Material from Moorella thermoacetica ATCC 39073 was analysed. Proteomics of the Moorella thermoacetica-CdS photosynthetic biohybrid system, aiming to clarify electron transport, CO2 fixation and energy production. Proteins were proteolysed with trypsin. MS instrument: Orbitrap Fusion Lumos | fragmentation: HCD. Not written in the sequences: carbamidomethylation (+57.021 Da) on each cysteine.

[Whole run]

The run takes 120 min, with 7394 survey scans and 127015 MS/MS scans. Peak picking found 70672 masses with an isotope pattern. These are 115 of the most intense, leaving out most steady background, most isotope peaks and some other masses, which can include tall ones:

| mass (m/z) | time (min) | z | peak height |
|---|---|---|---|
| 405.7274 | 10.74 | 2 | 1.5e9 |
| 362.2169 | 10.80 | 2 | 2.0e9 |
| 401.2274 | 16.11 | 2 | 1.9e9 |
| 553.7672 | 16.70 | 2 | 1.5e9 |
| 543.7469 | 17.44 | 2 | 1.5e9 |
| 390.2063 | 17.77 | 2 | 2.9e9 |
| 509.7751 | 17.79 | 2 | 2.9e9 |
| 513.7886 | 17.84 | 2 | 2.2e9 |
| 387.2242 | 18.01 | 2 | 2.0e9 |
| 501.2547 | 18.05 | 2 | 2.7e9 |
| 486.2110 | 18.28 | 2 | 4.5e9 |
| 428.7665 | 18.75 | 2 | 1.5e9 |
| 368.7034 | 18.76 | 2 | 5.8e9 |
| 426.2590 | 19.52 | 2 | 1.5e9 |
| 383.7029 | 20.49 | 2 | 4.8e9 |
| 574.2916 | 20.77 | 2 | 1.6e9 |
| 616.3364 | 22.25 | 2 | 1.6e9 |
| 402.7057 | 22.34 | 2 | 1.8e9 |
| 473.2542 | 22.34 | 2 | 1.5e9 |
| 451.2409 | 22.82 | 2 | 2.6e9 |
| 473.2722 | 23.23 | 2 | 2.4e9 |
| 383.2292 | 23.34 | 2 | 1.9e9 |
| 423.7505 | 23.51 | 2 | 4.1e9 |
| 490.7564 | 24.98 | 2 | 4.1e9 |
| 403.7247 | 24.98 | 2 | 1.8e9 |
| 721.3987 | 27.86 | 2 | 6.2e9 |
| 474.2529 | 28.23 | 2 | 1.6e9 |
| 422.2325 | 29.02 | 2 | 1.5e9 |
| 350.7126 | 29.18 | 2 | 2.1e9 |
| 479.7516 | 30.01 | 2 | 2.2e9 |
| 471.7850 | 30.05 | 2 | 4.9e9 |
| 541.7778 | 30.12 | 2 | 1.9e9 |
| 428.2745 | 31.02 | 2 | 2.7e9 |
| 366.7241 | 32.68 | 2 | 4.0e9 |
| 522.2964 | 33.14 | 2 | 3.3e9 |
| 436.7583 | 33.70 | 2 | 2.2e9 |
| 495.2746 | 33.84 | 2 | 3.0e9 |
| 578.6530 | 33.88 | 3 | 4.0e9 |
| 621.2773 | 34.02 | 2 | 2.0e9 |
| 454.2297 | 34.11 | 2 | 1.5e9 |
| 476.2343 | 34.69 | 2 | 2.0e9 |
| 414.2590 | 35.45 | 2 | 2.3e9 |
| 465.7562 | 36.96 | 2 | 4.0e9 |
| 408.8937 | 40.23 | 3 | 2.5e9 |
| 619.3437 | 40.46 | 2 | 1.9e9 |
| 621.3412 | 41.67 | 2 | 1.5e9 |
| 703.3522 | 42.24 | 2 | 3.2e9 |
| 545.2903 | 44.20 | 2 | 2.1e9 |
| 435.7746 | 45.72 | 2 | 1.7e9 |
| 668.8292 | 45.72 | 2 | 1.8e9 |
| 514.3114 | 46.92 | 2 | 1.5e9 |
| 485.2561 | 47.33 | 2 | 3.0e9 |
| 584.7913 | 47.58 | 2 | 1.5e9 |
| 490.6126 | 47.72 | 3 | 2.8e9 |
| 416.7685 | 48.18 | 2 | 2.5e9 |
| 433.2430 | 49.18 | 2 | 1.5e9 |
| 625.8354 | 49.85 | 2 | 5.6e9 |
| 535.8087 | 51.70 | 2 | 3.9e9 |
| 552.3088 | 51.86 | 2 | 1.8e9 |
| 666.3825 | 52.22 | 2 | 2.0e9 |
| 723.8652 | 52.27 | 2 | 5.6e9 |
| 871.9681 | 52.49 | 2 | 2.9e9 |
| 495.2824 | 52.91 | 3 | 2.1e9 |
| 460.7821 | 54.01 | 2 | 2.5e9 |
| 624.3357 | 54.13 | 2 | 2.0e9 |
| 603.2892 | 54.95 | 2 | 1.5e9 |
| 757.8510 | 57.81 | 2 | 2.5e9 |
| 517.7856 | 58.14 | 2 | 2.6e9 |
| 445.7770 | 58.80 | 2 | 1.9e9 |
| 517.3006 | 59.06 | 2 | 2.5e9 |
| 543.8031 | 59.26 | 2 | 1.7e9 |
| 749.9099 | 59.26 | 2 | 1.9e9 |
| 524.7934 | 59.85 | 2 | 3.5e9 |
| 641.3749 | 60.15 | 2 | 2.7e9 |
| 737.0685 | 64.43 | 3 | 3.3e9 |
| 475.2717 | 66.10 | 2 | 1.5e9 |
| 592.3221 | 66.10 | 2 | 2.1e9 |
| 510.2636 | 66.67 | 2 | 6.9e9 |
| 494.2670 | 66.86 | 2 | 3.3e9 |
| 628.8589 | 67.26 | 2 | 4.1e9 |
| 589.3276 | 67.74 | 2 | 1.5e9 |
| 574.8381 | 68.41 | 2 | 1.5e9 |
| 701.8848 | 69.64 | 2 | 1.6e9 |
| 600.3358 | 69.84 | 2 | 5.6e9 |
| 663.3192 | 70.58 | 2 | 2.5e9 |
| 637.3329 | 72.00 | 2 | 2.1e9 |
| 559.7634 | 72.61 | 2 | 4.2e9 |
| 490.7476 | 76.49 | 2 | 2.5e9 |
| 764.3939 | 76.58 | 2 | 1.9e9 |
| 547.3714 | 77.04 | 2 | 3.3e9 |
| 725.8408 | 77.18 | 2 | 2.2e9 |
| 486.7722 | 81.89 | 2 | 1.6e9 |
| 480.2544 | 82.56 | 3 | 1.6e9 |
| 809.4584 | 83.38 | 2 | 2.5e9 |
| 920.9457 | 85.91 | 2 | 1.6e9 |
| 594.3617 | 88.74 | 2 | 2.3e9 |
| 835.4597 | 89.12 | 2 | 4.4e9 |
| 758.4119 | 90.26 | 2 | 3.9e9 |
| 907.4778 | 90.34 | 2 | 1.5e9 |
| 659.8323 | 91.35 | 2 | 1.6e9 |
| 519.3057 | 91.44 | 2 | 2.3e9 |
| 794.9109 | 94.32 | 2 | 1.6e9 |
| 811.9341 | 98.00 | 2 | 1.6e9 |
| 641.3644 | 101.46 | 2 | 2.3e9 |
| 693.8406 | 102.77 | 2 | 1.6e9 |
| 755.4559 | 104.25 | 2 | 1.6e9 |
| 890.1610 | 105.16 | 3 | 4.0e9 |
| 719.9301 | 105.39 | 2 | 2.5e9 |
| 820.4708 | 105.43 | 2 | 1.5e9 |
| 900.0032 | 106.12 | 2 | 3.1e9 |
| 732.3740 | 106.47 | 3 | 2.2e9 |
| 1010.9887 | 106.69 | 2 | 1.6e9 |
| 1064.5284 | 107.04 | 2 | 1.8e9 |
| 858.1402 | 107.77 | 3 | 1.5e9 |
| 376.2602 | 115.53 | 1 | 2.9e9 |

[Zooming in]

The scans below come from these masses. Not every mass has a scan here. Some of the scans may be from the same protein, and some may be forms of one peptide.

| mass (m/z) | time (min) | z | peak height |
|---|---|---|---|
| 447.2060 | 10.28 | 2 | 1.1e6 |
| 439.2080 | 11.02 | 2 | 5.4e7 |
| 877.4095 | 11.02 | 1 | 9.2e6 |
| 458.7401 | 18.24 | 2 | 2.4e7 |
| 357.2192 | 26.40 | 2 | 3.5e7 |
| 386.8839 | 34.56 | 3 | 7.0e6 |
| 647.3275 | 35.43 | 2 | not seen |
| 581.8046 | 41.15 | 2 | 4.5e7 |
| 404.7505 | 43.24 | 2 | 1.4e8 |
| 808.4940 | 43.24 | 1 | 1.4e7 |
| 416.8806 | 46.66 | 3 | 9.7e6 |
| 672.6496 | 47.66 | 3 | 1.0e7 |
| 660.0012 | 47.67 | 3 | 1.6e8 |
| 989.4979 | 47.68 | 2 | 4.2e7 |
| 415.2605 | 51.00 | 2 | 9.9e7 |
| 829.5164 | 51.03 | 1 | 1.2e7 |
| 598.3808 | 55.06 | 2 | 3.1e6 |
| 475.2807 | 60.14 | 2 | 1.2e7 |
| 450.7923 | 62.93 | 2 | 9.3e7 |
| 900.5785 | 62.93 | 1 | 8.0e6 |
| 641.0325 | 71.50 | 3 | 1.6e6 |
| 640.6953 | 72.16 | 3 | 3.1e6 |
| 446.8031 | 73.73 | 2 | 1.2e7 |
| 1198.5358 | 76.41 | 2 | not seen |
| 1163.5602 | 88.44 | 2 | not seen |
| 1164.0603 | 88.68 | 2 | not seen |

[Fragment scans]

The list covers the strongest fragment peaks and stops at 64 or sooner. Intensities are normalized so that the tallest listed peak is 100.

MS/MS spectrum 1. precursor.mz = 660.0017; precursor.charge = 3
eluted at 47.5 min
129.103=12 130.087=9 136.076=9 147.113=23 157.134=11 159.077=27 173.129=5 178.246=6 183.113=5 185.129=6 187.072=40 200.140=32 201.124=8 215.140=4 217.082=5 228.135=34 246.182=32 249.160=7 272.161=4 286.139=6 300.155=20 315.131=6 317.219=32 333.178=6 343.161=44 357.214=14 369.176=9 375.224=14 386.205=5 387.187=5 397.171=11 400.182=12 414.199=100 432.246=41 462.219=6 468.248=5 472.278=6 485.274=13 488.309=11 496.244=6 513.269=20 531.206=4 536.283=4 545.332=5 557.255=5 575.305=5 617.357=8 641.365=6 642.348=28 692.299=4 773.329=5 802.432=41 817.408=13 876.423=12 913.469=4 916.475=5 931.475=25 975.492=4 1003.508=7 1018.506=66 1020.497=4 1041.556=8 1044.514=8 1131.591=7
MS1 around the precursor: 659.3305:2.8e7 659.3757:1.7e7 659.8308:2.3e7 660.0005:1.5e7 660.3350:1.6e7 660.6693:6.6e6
Best hit: ALVDHPDQVSVNQIEGEK
Match probability: 0.90
Matched peaks: 129.103 y1-H2O | 130.087 y1-NH3 | 147.113 y1 | 157.134 a2 | 185.129 b2 | 333.178 y3 | 462.219 y4 | 536.283 b5 | 575.305 y5 | 817.408 y7 | 876.423 b8 | 916.475 y8 | 975.492 b9 | 1003.508 y9 | 1044.514 b10-H2O
Another precursor seems to contribute: DALSEGQEIEVK (2+, m/z 659.33): 187.072 b2 | 246.182 y2 | 300.155 b3 | 375.224 y3 | 387.187 b4 | 488.309 y4 | 802.432 y7 | 931.475 y8 | 1018.506 y9 | 1131.591 y10

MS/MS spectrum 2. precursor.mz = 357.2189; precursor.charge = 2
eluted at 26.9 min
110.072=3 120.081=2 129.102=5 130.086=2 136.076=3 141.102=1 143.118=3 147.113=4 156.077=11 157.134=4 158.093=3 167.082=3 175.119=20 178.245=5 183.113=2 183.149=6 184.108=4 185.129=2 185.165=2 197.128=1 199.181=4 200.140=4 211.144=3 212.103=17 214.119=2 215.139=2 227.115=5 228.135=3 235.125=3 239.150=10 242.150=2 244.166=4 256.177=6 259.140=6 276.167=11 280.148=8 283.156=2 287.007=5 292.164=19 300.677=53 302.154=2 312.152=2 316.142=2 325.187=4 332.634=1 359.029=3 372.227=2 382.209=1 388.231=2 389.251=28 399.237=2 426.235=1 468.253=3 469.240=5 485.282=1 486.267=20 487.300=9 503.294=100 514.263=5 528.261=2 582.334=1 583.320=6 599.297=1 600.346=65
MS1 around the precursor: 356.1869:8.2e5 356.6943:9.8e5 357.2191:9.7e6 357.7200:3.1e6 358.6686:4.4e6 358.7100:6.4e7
Best hit: LPGGTIR
Match probability: 0.99
Matched peaks: 158.093 y1-NH3 | 175.119 y1 | 183.149 a2 | 197.128 internal TI-H2O | 211.144 b2 | 212.103 internal PGG | 215.139 internal TI | 292.164 y6-NH3^2 | 300.677 y6^2 | 325.187 b4 | 372.227 y3-NH3 | 389.251 y3 | 426.235 b5 | 485.282 y5-H2O | 486.267 y5-NH3 | 503.294 y5 | 582.334 y6-H2O | 583.320 y6-NH3 | 600.346 y6

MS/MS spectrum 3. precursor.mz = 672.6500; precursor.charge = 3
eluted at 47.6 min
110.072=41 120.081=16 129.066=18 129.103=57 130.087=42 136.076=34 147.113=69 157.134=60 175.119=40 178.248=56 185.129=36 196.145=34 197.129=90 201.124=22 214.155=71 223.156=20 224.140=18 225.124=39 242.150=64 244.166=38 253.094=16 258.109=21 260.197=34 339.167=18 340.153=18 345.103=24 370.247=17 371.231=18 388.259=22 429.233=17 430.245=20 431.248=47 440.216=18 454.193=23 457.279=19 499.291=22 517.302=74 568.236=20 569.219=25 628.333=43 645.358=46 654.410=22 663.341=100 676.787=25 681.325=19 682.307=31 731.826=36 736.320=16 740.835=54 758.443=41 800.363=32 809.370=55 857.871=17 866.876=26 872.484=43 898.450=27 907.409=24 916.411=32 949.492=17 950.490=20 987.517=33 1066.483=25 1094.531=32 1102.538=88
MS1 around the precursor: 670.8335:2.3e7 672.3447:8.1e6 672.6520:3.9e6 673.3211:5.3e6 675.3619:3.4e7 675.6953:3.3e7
Best hit: ALVDHPDQVSVNQIEGEK, carrying a calcium ion in place of two protons (+37.947 Da) at an undetermined site
Match probability: 0.40
Matched peaks: 110.072 H immonium | 129.103 y1-H2O | 130.087 y1-NH3 | 147.113 y1 | 157.134 a2 | 185.129 b2 | 731.826 y13-H2O^2 | 740.835 y13^2 | 809.370 y14^2 | 857.871 y15-H2O^2 | 866.876 y15^2 | 907.409 y16-H2O^2 | 916.411 y16^2

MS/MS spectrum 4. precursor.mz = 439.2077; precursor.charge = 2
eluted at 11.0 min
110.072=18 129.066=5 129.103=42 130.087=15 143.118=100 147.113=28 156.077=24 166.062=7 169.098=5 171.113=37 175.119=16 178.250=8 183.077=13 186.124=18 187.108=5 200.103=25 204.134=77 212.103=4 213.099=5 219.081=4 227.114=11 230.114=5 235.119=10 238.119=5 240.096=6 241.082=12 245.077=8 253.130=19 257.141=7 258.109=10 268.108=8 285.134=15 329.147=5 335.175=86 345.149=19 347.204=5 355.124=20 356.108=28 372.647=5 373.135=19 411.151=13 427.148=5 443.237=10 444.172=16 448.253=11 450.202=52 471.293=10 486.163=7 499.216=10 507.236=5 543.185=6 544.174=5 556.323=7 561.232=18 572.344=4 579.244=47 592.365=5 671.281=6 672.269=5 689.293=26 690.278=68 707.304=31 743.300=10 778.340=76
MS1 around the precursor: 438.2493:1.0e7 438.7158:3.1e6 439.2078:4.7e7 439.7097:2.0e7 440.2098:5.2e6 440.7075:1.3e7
Best hit: VAQEDMGK
Match probability: 0.99
Matched peaks: 129.103 y1-H2O | 130.087 y1-NH3 | 143.118 a2 | 147.113 y1 | 171.113 b2 | 186.124 y2-H2O | 187.108 y2-NH3 | 200.103 internal AQ | 204.134 y2 | 230.114 internal QE-CO | 240.096 internal QE-H2O | 245.077 internal ED | 258.109 internal QE | 329.147 internal AQE | 335.175 y3 | 345.149 y6-H2O^2 | 355.124 internal QED-H2O | 373.135 internal QED | 444.172 internal AQED | 450.202 y4 | 561.232 y5-H2O | 579.244 y5 | 689.293 y6-H2O | 690.278 y6-NH3 | 707.304 y6 | 778.340 y7

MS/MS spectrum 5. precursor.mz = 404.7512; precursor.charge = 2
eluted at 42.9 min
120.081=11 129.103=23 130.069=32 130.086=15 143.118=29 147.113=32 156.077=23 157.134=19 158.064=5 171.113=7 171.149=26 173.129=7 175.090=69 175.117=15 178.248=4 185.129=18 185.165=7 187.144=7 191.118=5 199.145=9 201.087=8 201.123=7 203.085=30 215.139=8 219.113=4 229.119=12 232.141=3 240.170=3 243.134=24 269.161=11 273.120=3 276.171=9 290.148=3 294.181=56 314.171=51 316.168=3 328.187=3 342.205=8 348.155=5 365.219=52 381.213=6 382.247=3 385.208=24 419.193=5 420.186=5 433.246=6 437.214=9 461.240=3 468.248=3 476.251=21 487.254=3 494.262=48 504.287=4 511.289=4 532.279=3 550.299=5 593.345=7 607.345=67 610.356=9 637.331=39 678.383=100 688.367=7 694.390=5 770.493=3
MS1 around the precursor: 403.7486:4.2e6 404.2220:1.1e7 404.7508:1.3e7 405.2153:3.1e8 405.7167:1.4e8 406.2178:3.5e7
Best hit: VVVEIIH
Match probability: 0.90
Matched peaks: 156.077 y1 | 171.149 a2 | 199.145 b2 | 269.161 y2 | 382.247 y3 | 511.289 y4 | 610.356 y5
Another precursor seems to contribute: MAIEAFK (2+, m/z 405.22): 147.113 y1 | 203.085 b2 | 294.181 y2 | 316.168 b3 | 365.219 y3 | 494.262 y4 | 607.345 y5 | 678.383 y6

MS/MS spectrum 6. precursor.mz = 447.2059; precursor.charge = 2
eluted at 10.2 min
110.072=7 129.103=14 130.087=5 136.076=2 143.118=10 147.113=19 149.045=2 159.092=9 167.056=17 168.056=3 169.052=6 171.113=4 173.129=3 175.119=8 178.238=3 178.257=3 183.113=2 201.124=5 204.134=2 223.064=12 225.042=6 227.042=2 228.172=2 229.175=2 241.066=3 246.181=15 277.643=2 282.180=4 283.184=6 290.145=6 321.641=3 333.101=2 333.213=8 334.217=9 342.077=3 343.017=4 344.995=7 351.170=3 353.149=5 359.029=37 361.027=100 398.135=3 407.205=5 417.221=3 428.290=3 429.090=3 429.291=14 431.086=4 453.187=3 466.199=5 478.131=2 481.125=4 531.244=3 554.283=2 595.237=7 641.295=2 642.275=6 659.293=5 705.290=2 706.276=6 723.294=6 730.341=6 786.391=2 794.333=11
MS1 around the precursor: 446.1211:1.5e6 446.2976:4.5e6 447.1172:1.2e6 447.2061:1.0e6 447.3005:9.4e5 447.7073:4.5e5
Compared with scan 4, the neutral mass is about 16.00 Da heavier. Shared peaks include that scan's b2, y1 and y2. Shifted by that mass: that scan's y3 to 351.170, y4 to 466.199, y5 to 595.237, y6 to 723.294, y7 to 794.333.
Best hit: VAQEDM[Oxidation]GK
Match probability: 0.99
Matched peaks: 129.103 y1-H2O | 130.087 y1-NH3 | 143.118 a2 | 147.113 y1 | 171.113 b2 | 204.134 y2 | 351.170 y3 | 353.149 y6-H2O^2 | 466.199 y4 | 531.244 y5-CH4SO | 595.237 y5 | 705.290 y6-H2O | 706.276 y6-NH3 | 723.294 y6 | 730.341 y7-CH4SO | 794.333 y7

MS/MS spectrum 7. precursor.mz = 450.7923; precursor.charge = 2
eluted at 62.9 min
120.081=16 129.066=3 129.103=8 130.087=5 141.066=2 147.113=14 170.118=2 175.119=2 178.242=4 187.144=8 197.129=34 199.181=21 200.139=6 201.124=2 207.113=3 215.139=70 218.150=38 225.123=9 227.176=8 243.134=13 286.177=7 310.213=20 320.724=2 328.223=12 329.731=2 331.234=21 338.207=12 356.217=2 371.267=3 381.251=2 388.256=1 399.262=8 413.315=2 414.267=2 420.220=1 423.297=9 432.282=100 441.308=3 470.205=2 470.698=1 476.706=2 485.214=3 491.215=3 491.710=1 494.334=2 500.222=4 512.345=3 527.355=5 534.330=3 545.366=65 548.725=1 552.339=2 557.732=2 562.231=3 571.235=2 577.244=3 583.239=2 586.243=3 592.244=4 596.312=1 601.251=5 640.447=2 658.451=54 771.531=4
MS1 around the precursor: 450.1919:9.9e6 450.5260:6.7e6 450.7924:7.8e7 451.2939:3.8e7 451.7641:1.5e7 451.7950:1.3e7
Best hit: ELLITLAK
Match probability: 0.99
Matched peaks: 129.103 y1-H2O | 130.087 y1-NH3 | 147.113 y1 | 199.181 internal LL-CO | 200.139 y2-H2O | 201.124 y2-NH3 | 215.139 a2 | 218.150 y2 | 225.123 b2-H2O | 227.176 internal LL | 243.134 b2 | 286.177 internal TLA | 320.724 y6-H2O^2 | 328.223 a3 | 329.731 y6^2 | 331.234 y3 | 338.207 b3-H2O | 356.217 b3 | 399.262 internal ITLA | 414.267 y4-H2O | 432.282 y4 | 441.308 internal LLIT | 527.355 y5-H2O | 545.366 y5 | 552.339 b5-H2O | 658.451 y6 | 771.531 y7

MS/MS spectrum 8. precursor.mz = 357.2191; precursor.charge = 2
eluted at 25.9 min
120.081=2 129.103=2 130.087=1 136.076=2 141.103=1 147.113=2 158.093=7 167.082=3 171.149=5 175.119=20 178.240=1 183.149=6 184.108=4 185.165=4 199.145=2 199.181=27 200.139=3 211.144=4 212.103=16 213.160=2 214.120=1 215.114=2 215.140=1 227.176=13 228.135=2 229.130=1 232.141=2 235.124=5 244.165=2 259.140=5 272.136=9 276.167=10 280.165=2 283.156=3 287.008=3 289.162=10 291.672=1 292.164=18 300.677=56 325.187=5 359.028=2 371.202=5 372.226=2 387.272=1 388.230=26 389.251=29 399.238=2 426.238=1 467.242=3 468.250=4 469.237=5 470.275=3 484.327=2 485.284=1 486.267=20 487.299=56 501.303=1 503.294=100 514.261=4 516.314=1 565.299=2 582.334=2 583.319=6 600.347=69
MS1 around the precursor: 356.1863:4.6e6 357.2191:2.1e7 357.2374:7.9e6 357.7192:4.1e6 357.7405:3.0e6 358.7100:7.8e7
The same precursor as scan 2. Recurring here: scan 2's b2, b4, b5, y1, y3, y5, y6 and y6^2.
Best hit: LPGGTIR
Match probability: 0.98
Matched peaks: 158.093 y1-NH3 | 175.119 y1 | 183.149 a2 | 211.144 b2 | 212.103 internal PGG | 215.140 internal TI | 291.672 y6-H2O^2 | 292.164 y6-NH3^2 | 300.677 y6^2 | 325.187 b4 | 372.226 y3-NH3 | 389.251 y3 | 426.238 b5 | 485.284 y5-H2O | 486.267 y5-NH3 | 503.294 y5 | 582.334 y6-H2O | 583.319 y6-NH3 | 600.347 y6

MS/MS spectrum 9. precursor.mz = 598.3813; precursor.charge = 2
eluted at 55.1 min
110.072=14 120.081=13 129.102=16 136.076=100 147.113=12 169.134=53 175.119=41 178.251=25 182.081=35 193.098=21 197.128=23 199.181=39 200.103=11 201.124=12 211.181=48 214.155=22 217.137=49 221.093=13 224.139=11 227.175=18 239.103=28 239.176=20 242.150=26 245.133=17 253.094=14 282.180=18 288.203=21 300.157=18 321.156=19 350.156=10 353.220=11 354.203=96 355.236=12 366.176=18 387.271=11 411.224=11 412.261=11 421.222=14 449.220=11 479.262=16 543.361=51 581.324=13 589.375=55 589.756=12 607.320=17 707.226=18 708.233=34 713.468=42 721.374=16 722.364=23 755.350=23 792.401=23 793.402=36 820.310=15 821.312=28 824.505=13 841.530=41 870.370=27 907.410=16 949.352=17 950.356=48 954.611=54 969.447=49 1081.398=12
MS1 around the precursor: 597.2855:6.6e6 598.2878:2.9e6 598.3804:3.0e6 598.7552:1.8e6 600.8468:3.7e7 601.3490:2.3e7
Best hit: QLLKLPGGTIR
Match probability: 0.90
Matched peaks: 175.119 y1 | 214.155 a2 | 224.139 b2-H2O | 242.150 b2 | 288.203 y2 | 355.236 b3 | 412.261 y8-H2O^2 | 589.375 p-H2O^2 | 824.505 y8-NH3 | 841.530 y8 | 954.611 y9

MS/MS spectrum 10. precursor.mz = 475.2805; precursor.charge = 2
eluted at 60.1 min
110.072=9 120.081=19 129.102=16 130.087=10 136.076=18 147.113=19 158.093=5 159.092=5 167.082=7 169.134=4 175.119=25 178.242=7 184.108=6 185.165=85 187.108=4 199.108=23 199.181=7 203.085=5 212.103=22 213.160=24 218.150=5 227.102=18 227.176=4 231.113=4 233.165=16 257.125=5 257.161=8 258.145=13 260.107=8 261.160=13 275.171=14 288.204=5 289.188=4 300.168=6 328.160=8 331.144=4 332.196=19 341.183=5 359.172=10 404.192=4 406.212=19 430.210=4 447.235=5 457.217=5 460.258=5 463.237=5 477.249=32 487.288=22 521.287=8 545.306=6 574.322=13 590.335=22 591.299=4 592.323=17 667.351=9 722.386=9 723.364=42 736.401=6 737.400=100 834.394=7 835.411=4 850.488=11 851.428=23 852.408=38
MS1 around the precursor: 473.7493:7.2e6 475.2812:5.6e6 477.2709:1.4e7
Best hit: VIFLAMQK
Match probability: 0.99
Matched peaks: 120.081 F immonium | 129.102 y1-H2O | 130.087 y1-NH3 | 147.113 y1 | 185.165 a2 | 203.085 internal AM | 213.160 b2 | 233.165 internal IF-CO | 257.161 y2-H2O | 258.145 y2-NH3 | 260.107 internal MQ | 261.160 internal IF | 275.171 y2 | 331.144 internal AMQ | 332.196 internal FLA | 406.212 y3 | 463.237 internal FLAM | 477.249 y4 | 590.335 y5 | 737.400 y6 | 850.488 y7

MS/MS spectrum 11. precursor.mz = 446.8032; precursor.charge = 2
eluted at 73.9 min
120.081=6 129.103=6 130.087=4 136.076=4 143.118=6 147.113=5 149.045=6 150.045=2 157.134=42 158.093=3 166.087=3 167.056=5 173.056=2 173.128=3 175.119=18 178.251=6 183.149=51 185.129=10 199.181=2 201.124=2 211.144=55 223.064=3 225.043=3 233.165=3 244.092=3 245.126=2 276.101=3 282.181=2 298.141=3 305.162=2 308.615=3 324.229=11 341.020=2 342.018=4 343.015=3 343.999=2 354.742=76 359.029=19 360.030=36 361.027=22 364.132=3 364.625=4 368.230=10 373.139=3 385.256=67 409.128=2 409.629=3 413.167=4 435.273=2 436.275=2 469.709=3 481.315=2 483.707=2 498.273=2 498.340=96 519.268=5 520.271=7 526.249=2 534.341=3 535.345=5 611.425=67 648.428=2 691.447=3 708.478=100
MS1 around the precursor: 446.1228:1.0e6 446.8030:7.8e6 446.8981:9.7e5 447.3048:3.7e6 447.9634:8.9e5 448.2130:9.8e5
Best hit: ALPLLPLR
Match probability: 0.99
Matched peaks: 157.134 a2 | 158.093 y1-NH3 | 175.119 y1 | 183.149 internal LP-CO | 185.129 b2 | 211.144 internal LP | 282.181 b3 | 324.229 internal LPL | 354.742 y6^2 | 368.230 y3-NH3 | 385.256 y3 | 481.315 y4-NH3 | 498.340 y4 | 611.425 y5 | 691.447 y6-NH3 | 708.478 y6

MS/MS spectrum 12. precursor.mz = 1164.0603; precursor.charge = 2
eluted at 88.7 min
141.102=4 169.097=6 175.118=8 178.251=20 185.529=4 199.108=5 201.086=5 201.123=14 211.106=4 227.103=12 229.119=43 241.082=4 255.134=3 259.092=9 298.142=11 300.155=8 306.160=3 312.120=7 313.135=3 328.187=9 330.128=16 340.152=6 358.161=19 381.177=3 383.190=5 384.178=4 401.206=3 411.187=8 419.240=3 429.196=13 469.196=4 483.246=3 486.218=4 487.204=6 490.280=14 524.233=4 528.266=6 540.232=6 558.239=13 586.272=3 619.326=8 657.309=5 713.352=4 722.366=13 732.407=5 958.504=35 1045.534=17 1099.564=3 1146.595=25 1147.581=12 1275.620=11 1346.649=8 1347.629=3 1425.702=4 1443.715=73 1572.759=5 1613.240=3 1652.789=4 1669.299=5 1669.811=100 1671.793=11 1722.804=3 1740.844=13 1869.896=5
Best hit: VEVEEAPEPAETSPEIEALMR picked at isotope +1
Match probability: 0.99
Matched peaks: 141.102 internal AP-CO | 169.097 internal AP | 175.118 y1 | 199.108 internal PE-CO | 201.086 internal EA | 201.123 a2 | 211.106 b2-H2O | 227.103 internal PE | 229.119 b2 | 241.082 internal EE-H2O | 259.092 internal EE | 298.142 internal EAP | 306.160 y2 | 312.120 internal EEA-H2O | 328.187 b3 | 330.128 internal EEA | 340.152 internal EVE-H2O | 358.161 internal EVE | 419.240 y3 | 429.196 internal VEEA | 486.218 internal PAETS | 487.204 internal EVEE | 490.280 y4 | 524.233 internal PEPAE | 586.272 b5 | 619.326 y5 | 657.309 b6 | 713.352 y13-H2O^2 | 722.366 y13^2 | 732.407 y6 | 958.504 y8 | 1045.534 y9 | 1275.620 y11 | 1425.702 y13-H2O | 1443.715 y13 | 1572.759 y14 | 1652.789 y15-NH3 | 1669.811 y15 | 1740.844 y16 | 1869.896 y17

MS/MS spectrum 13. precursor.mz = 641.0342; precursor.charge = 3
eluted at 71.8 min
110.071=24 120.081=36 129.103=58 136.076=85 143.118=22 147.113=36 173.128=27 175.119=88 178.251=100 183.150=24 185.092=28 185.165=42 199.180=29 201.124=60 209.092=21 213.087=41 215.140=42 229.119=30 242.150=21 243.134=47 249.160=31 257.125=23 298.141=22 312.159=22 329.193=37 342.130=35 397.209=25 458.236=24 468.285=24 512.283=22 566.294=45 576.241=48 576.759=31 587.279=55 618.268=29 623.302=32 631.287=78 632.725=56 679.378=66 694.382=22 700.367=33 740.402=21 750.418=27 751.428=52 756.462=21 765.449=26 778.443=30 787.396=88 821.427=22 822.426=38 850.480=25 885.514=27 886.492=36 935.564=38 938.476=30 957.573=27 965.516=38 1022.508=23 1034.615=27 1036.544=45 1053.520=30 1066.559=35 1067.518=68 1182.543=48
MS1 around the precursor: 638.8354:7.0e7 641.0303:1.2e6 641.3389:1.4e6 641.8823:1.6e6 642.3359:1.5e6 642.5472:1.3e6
Best hit: KIPPETVVAVVSLEEPGR picked at isotope +1
Match probability: 0.99
Matched peaks: 175.119 y1 | 329.193 y3 | 458.236 y4 | 468.285 b9^2 | 587.279 y5 | 700.367 y6 | 765.449 b7 | 787.396 y7 | 935.564 b9 | 1034.615 b10

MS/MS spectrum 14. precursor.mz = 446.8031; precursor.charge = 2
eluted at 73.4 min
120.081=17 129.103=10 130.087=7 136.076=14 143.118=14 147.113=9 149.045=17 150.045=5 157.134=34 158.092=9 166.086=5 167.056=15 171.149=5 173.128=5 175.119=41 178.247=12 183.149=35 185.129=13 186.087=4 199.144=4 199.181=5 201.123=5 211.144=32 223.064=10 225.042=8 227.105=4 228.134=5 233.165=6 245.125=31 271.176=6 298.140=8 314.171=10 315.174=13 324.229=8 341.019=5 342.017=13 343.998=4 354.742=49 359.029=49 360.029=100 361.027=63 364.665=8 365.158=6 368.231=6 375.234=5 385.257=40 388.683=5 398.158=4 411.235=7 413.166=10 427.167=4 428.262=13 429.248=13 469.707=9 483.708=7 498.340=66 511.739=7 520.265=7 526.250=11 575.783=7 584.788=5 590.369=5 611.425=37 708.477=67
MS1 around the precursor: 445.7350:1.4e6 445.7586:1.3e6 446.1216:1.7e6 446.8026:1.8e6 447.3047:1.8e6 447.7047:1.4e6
The same precursor as scan 11 and at about the same time. The peaks in common include scan 11's b2, y1, y3, y4, y5, y6 and y6^2.
Best hit: ALPLLPLR
Match probability: 0.98
Matched peaks: 157.134 a2 | 158.092 y1-NH3 | 175.119 y1 | 185.129 b2 | 271.176 y2-NH3 | 324.229 internal LPL | 354.742 y6^2 | 368.231 y3-NH3 | 385.257 y3 | 498.340 y4 | 611.425 y5 | 708.477 y6

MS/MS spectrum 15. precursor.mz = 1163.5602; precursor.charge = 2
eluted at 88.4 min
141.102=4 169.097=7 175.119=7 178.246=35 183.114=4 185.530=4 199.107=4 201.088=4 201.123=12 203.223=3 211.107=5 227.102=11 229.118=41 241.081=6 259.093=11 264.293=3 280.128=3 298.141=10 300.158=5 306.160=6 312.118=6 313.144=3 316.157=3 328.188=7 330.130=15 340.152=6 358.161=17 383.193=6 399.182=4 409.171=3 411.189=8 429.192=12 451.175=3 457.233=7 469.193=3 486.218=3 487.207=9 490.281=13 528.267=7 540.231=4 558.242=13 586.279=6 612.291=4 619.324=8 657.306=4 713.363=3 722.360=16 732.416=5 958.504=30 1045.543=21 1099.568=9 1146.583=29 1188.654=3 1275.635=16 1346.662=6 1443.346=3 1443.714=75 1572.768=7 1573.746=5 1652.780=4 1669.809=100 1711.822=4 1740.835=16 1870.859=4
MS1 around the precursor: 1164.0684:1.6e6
Best hit: VEVEEAPEPAETSPEIEALMR
Match probability: 0.99
Matched peaks: 141.102 internal AP-CO | 169.097 internal AP | 175.119 y1 | 199.107 internal PE-CO | 201.088 internal EA | 201.123 a2 | 211.107 b2-H2O | 227.102 internal PE | 229.118 b2 | 241.081 internal EE-H2O | 259.093 internal EE | 280.128 internal EAP-H2O | 298.141 internal EAP | 306.160 y2 | 312.118 internal EEA-H2O | 328.188 b3 | 330.130 internal EEA | 340.152 internal EVE-H2O | 358.161 internal EVE | 457.233 b4 | 486.218 internal PAETS | 487.207 internal EVEE | 490.281 y4 | 586.279 b5 | 619.324 y5 | 657.306 b6 | 713.363 y13-H2O^2 | 722.360 y13^2 | 732.416 y6 | 958.504 y8 | 1045.543 y9 | 1146.583 y10 | 1275.635 y11 | 1346.662 y12 | 1443.714 y13 | 1572.768 y14 | 1652.780 y15-NH3 | 1669.809 y15 | 1740.835 y16

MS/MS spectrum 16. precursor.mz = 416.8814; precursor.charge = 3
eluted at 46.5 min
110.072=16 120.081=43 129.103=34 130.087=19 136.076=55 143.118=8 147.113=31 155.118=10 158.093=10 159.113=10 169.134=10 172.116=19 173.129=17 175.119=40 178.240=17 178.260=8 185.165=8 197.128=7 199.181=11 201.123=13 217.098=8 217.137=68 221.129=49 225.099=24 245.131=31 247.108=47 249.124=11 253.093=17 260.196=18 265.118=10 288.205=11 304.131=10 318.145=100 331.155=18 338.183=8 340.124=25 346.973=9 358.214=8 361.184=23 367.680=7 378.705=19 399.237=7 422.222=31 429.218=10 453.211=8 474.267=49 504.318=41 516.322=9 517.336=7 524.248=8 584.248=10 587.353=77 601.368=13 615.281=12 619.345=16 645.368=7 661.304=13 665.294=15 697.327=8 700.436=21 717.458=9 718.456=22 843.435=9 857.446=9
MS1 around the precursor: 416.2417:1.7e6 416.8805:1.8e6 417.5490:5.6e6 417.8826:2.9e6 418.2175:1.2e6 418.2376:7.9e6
Best hit: EYISHDPFLK
Match probability: 0.99
Matched peaks: 110.072 H immonium | 120.081 F immonium | 129.103 y1-H2O | 130.087 y1-NH3 | 136.076 Y immonium | 147.113 y1 | 260.196 y2 | 265.118 a2 | 338.183 internal ISH | 340.124 internal SHD | 378.705 y6^2 | 422.222 y7^2 | 453.211 internal ISHD | 504.318 y4 | 619.345 y5 | 843.435 y7
Another precursor seems to contribute: MLIIGER (2+, m/z 416.24): 175.119 y1 | 245.131 b2 | 358.214 b3 | 361.184 y3 | 474.267 y4 | 587.353 y5 | 700.436 y6

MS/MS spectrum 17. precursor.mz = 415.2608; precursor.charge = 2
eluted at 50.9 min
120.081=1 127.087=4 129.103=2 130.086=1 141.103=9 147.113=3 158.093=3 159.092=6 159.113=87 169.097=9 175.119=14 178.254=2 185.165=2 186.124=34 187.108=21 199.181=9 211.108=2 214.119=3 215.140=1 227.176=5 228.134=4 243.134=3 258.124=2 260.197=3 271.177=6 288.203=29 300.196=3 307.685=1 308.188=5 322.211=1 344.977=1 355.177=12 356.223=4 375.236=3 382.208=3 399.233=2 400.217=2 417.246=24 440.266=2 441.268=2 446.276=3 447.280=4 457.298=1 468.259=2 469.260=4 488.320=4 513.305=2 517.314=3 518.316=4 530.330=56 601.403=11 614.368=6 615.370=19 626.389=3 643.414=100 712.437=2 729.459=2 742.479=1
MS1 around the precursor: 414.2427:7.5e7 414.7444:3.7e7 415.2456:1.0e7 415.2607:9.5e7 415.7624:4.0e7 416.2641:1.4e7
Best hit: SVILELR
Match probability: 0.99
Matched peaks: 158.093 y1-NH3 | 159.113 a2 | 169.097 b2-H2O | 175.119 y1 | 187.108 b2 | 199.181 internal IL-CO | 215.140 internal LE-CO | 227.176 internal IL | 243.134 internal LE | 271.177 y2-NH3 | 288.203 y2 | 322.211 y5^2 | 399.233 y3-H2O | 400.217 y3-NH3 | 417.246 y3 | 513.305 y4-NH3 | 530.330 y4 | 626.389 y5-NH3 | 643.414 y5 | 742.479 y6

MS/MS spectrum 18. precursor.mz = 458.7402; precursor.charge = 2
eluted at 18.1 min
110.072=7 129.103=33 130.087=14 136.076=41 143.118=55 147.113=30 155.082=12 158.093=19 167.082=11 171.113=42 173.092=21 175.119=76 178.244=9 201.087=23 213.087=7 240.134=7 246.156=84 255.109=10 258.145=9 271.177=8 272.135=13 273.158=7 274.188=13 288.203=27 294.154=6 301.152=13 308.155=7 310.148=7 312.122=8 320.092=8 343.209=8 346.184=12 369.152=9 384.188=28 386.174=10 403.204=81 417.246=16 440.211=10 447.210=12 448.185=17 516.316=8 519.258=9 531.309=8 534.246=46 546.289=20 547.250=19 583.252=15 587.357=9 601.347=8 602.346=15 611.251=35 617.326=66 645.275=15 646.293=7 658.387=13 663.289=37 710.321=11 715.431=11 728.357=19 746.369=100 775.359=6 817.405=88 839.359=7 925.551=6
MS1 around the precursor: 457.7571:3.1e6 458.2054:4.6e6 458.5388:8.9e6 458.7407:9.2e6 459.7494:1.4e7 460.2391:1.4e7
Best hit: VAEAEELR
Match probability: 0.99
Matched peaks: 143.118 a2 | 158.093 y1-NH3 | 171.113 b2 | 175.119 y1 | 271.177 y2-NH3 | 288.203 y2 | 417.246 y3 | 546.289 y4 | 617.326 y5 | 728.357 y6-H2O | 746.369 y6 | 817.405 y7
Another precursor seems to contribute: KGDM[Oxidation]YVEMGGNR (3+, m/z 458.21): 301.152 b3 | 346.184 y3 | 403.204 y4 | 448.185 b4 | 534.246 y5 | 611.251 b5 | 663.289 y6 | 710.321 b6 | 839.359 b7

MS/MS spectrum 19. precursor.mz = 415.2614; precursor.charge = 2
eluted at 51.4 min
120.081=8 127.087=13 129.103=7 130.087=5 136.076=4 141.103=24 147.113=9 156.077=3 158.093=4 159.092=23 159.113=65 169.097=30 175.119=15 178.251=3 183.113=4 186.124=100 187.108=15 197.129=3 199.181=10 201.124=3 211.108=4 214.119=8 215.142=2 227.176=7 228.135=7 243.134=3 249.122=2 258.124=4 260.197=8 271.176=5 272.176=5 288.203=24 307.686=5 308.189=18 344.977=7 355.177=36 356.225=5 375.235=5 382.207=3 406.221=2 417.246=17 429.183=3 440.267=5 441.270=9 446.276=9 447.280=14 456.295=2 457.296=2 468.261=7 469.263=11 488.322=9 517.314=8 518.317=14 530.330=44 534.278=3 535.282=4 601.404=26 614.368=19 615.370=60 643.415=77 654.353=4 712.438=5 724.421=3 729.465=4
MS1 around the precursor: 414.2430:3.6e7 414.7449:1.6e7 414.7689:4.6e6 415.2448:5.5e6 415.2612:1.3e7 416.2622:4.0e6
The same precursor as scan 17 and at about the same time. Recurring here: that scan's b2, y1, y2, y3, y4 and y5.
Best hit: SVILELR
Match probability: 0.99
Matched peaks: 158.093 y1-NH3 | 159.113 a2 | 169.097 b2-H2O | 175.119 y1 | 187.108 b2 | 271.176 y2-NH3 | 288.203 y2 | 417.246 y3 | 530.330 y4 | 643.415 y5

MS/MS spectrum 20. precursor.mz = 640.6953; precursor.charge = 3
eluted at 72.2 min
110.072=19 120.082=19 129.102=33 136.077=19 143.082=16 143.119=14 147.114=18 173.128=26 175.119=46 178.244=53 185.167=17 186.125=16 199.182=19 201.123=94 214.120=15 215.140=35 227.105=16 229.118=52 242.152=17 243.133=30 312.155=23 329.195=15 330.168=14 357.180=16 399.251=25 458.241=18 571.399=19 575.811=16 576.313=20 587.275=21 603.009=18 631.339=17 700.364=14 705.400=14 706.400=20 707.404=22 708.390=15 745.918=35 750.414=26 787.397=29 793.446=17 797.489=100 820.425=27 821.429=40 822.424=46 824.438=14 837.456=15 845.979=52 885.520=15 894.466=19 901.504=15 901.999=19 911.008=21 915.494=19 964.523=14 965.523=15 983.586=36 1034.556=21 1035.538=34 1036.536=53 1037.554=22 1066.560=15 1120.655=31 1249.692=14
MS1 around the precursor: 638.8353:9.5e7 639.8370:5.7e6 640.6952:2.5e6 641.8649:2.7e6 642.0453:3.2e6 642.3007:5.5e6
Best hit: VETVLQEHSVPEGILLR picked at isotope +1
Match probability: 0.90
Matched peaks: 110.072 H immonium | 175.119 y1 | 201.123 a2 | 229.118 b2 | 312.155 b3-H2O | 330.168 b3 | 399.251 y7^2 | 571.399 y5 | 745.918 y13^2 | 797.489 y7 | 837.456 y15-NH3^2 | 845.979 y15^2 | 901.504 y16-H2O^2 | 901.999 y16-NH3^2 | 983.586 y9 | 1120.655 y10 | 1249.692 y11

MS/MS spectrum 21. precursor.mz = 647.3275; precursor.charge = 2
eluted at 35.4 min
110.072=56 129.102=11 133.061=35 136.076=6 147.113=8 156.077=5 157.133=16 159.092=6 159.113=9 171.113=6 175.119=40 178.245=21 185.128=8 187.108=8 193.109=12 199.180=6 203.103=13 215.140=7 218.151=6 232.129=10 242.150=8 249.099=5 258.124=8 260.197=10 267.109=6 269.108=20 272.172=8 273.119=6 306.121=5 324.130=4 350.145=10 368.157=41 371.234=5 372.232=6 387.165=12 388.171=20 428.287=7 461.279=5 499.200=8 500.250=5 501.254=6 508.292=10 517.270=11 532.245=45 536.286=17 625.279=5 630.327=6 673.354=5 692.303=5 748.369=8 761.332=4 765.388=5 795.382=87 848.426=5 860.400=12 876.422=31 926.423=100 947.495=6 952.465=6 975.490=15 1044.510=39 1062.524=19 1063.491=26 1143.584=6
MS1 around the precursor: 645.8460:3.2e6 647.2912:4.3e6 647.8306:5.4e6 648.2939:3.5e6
Compared with scan 1, the neutral mass is about 684.34 Da lighter. Recurring here: scan 1's b2, b5, b8 and b9. Moved by the same mass: scan 1's y7 to 133.061 (y1 here), y8 to 232.129 (y2 here).
Best hit: ALVDHPDQVSVN
Match probability: 0.99
Matched peaks: 110.072 H immonium | 133.061 y1 | 157.133 a2 | 185.128 b2 | 232.129 y2 | 350.145 internal DHP | 508.292 a5 | 536.286 b5 | 748.369 b7 | 848.426 a8 | 876.422 b8 | 947.495 a9 | 975.490 b9 | 1044.510 b10-H2O | 1062.524 b10 | 1143.584 b11-H2O

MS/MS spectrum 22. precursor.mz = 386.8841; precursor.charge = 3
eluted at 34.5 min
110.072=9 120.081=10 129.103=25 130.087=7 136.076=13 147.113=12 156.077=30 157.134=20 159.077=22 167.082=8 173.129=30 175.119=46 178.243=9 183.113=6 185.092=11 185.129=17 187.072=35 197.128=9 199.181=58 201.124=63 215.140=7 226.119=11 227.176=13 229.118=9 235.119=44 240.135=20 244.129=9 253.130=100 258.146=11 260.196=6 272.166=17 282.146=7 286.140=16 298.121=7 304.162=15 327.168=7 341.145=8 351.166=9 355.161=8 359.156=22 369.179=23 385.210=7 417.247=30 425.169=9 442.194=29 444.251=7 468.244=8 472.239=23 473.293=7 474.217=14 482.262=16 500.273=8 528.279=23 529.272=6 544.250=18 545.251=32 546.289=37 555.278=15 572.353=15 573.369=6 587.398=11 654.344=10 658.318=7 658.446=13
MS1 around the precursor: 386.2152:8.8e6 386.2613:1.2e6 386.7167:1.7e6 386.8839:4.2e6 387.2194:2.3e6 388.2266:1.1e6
Best hit: EKEILELER
Match probability: 0.99
Matched peaks: 175.119 y1 | 185.092 b3-H2O^2 | 240.135 b2-H2O | 258.146 b2 | 304.162 y2 | 369.179 b3-H2O | 417.247 y3 | 482.262 b4-H2O | 500.273 b4 | 528.279 y4-H2O | 546.289 y4

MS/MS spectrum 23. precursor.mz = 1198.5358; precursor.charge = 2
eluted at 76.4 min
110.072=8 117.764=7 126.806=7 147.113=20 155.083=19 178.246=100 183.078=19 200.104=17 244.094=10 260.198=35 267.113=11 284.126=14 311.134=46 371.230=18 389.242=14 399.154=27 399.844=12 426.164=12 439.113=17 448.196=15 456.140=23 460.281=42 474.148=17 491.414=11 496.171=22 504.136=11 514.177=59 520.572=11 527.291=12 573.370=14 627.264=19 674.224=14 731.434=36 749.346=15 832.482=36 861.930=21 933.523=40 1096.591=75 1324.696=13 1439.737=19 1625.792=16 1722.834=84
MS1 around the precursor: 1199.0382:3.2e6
Best hit: EAQDDDPGEDDIYTTGTIAEIK
Match probability: 0.99
Matched peaks: 147.113 y1 | 155.083 internal PG | 183.078 b2-H2O | 200.104 internal AQ | 244.094 internal QD | 260.198 y2 | 284.126 internal PGE | 311.134 b3-H2O | 371.230 y3-H2O | 389.242 y3 | 399.154 internal DPGE | 426.164 b4-H2O | 460.281 y4 | 474.148 internal QDDD | 514.177 internal PGEDD | 573.370 y5 | 627.264 internal PGEDDI | 674.224 b6 | 731.434 y7 | 832.482 y8 | 861.930 y16^2 | 933.523 y9 | 1096.591 y10 | 1324.696 y12 | 1439.737 y13 | 1625.792 y15 | 1722.834 y16

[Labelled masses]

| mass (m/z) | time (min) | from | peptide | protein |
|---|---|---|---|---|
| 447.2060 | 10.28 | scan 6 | VAQEDM[Oxidation]GK | khpA |
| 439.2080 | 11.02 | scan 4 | VAQEDMGK | khpA |
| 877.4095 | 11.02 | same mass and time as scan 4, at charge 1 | VAQEDMGK | khpA |
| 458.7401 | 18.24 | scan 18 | VAEAEELR | lon |
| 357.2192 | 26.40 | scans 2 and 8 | LPGGTIR | lon |
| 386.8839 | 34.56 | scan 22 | EKEILELER | lon |
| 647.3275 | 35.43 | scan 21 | ALVDHPDQVSVN | khpA |
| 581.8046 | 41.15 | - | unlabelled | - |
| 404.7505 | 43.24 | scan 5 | VVVEIIH | khpA |
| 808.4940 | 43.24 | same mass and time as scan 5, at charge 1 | VVVEIIH | khpA |
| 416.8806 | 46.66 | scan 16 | EYISHDPFLK | lon |
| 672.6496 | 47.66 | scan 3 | ALVDHPDQVSVNQIEGEK + a calcium ion in place of two protons (+37.947 Da) (site open) (only a guess) | khpA, if the peptide is right |
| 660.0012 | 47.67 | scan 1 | ALVDHPDQVSVNQIEGEK | khpA |
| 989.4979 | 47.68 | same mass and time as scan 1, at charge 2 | ALVDHPDQVSVNQIEGEK | khpA |
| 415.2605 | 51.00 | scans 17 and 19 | SVILELR | khpA |
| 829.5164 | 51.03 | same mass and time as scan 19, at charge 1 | SVILELR | khpA |
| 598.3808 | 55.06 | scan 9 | QLLKLPGGTIR | lon |
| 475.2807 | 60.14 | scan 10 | VIFLAMQK | lon |
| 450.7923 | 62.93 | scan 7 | ELLITLAK | khpA |
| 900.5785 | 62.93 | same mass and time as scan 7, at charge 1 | ELLITLAK | khpA |
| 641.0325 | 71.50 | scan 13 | KIPPETVVAVVSLEEPGR picked at isotope +1 | lon |
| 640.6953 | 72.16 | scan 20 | VETVLQEHSVPEGILLR picked at isotope +1 | - |
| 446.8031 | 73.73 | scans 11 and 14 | ALPLLPLR | lon |
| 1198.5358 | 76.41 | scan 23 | EAQDDDPGEDDIYTTGTIAEIK | lon |
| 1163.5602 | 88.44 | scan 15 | VEVEEAPEPAETSPEIEALMR | lon |
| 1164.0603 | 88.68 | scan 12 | VEVEEAPEPAETSPEIEALMR picked at isotope +1 | lon |

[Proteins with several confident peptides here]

- Scans 1, 4, 5, 6, 7, 17, 19 and 21: 6 peptides of RNA-binding protein KhpA (khpA, Q2RJV6). These scans cover residues 3-43 and 70-76 of its 76 residues. Scan 3 may belong here too.
- Scans 2, 8, 9, 10, 11, 12, 13, 14, 15, 16, 18, 22 and 23: 10 peptides of Lon protease (lon, Q2RL28). These scans cover residues 4-11, 43-83, 96-126, 141-158, 197-205 and 242-249 of its 768 residues.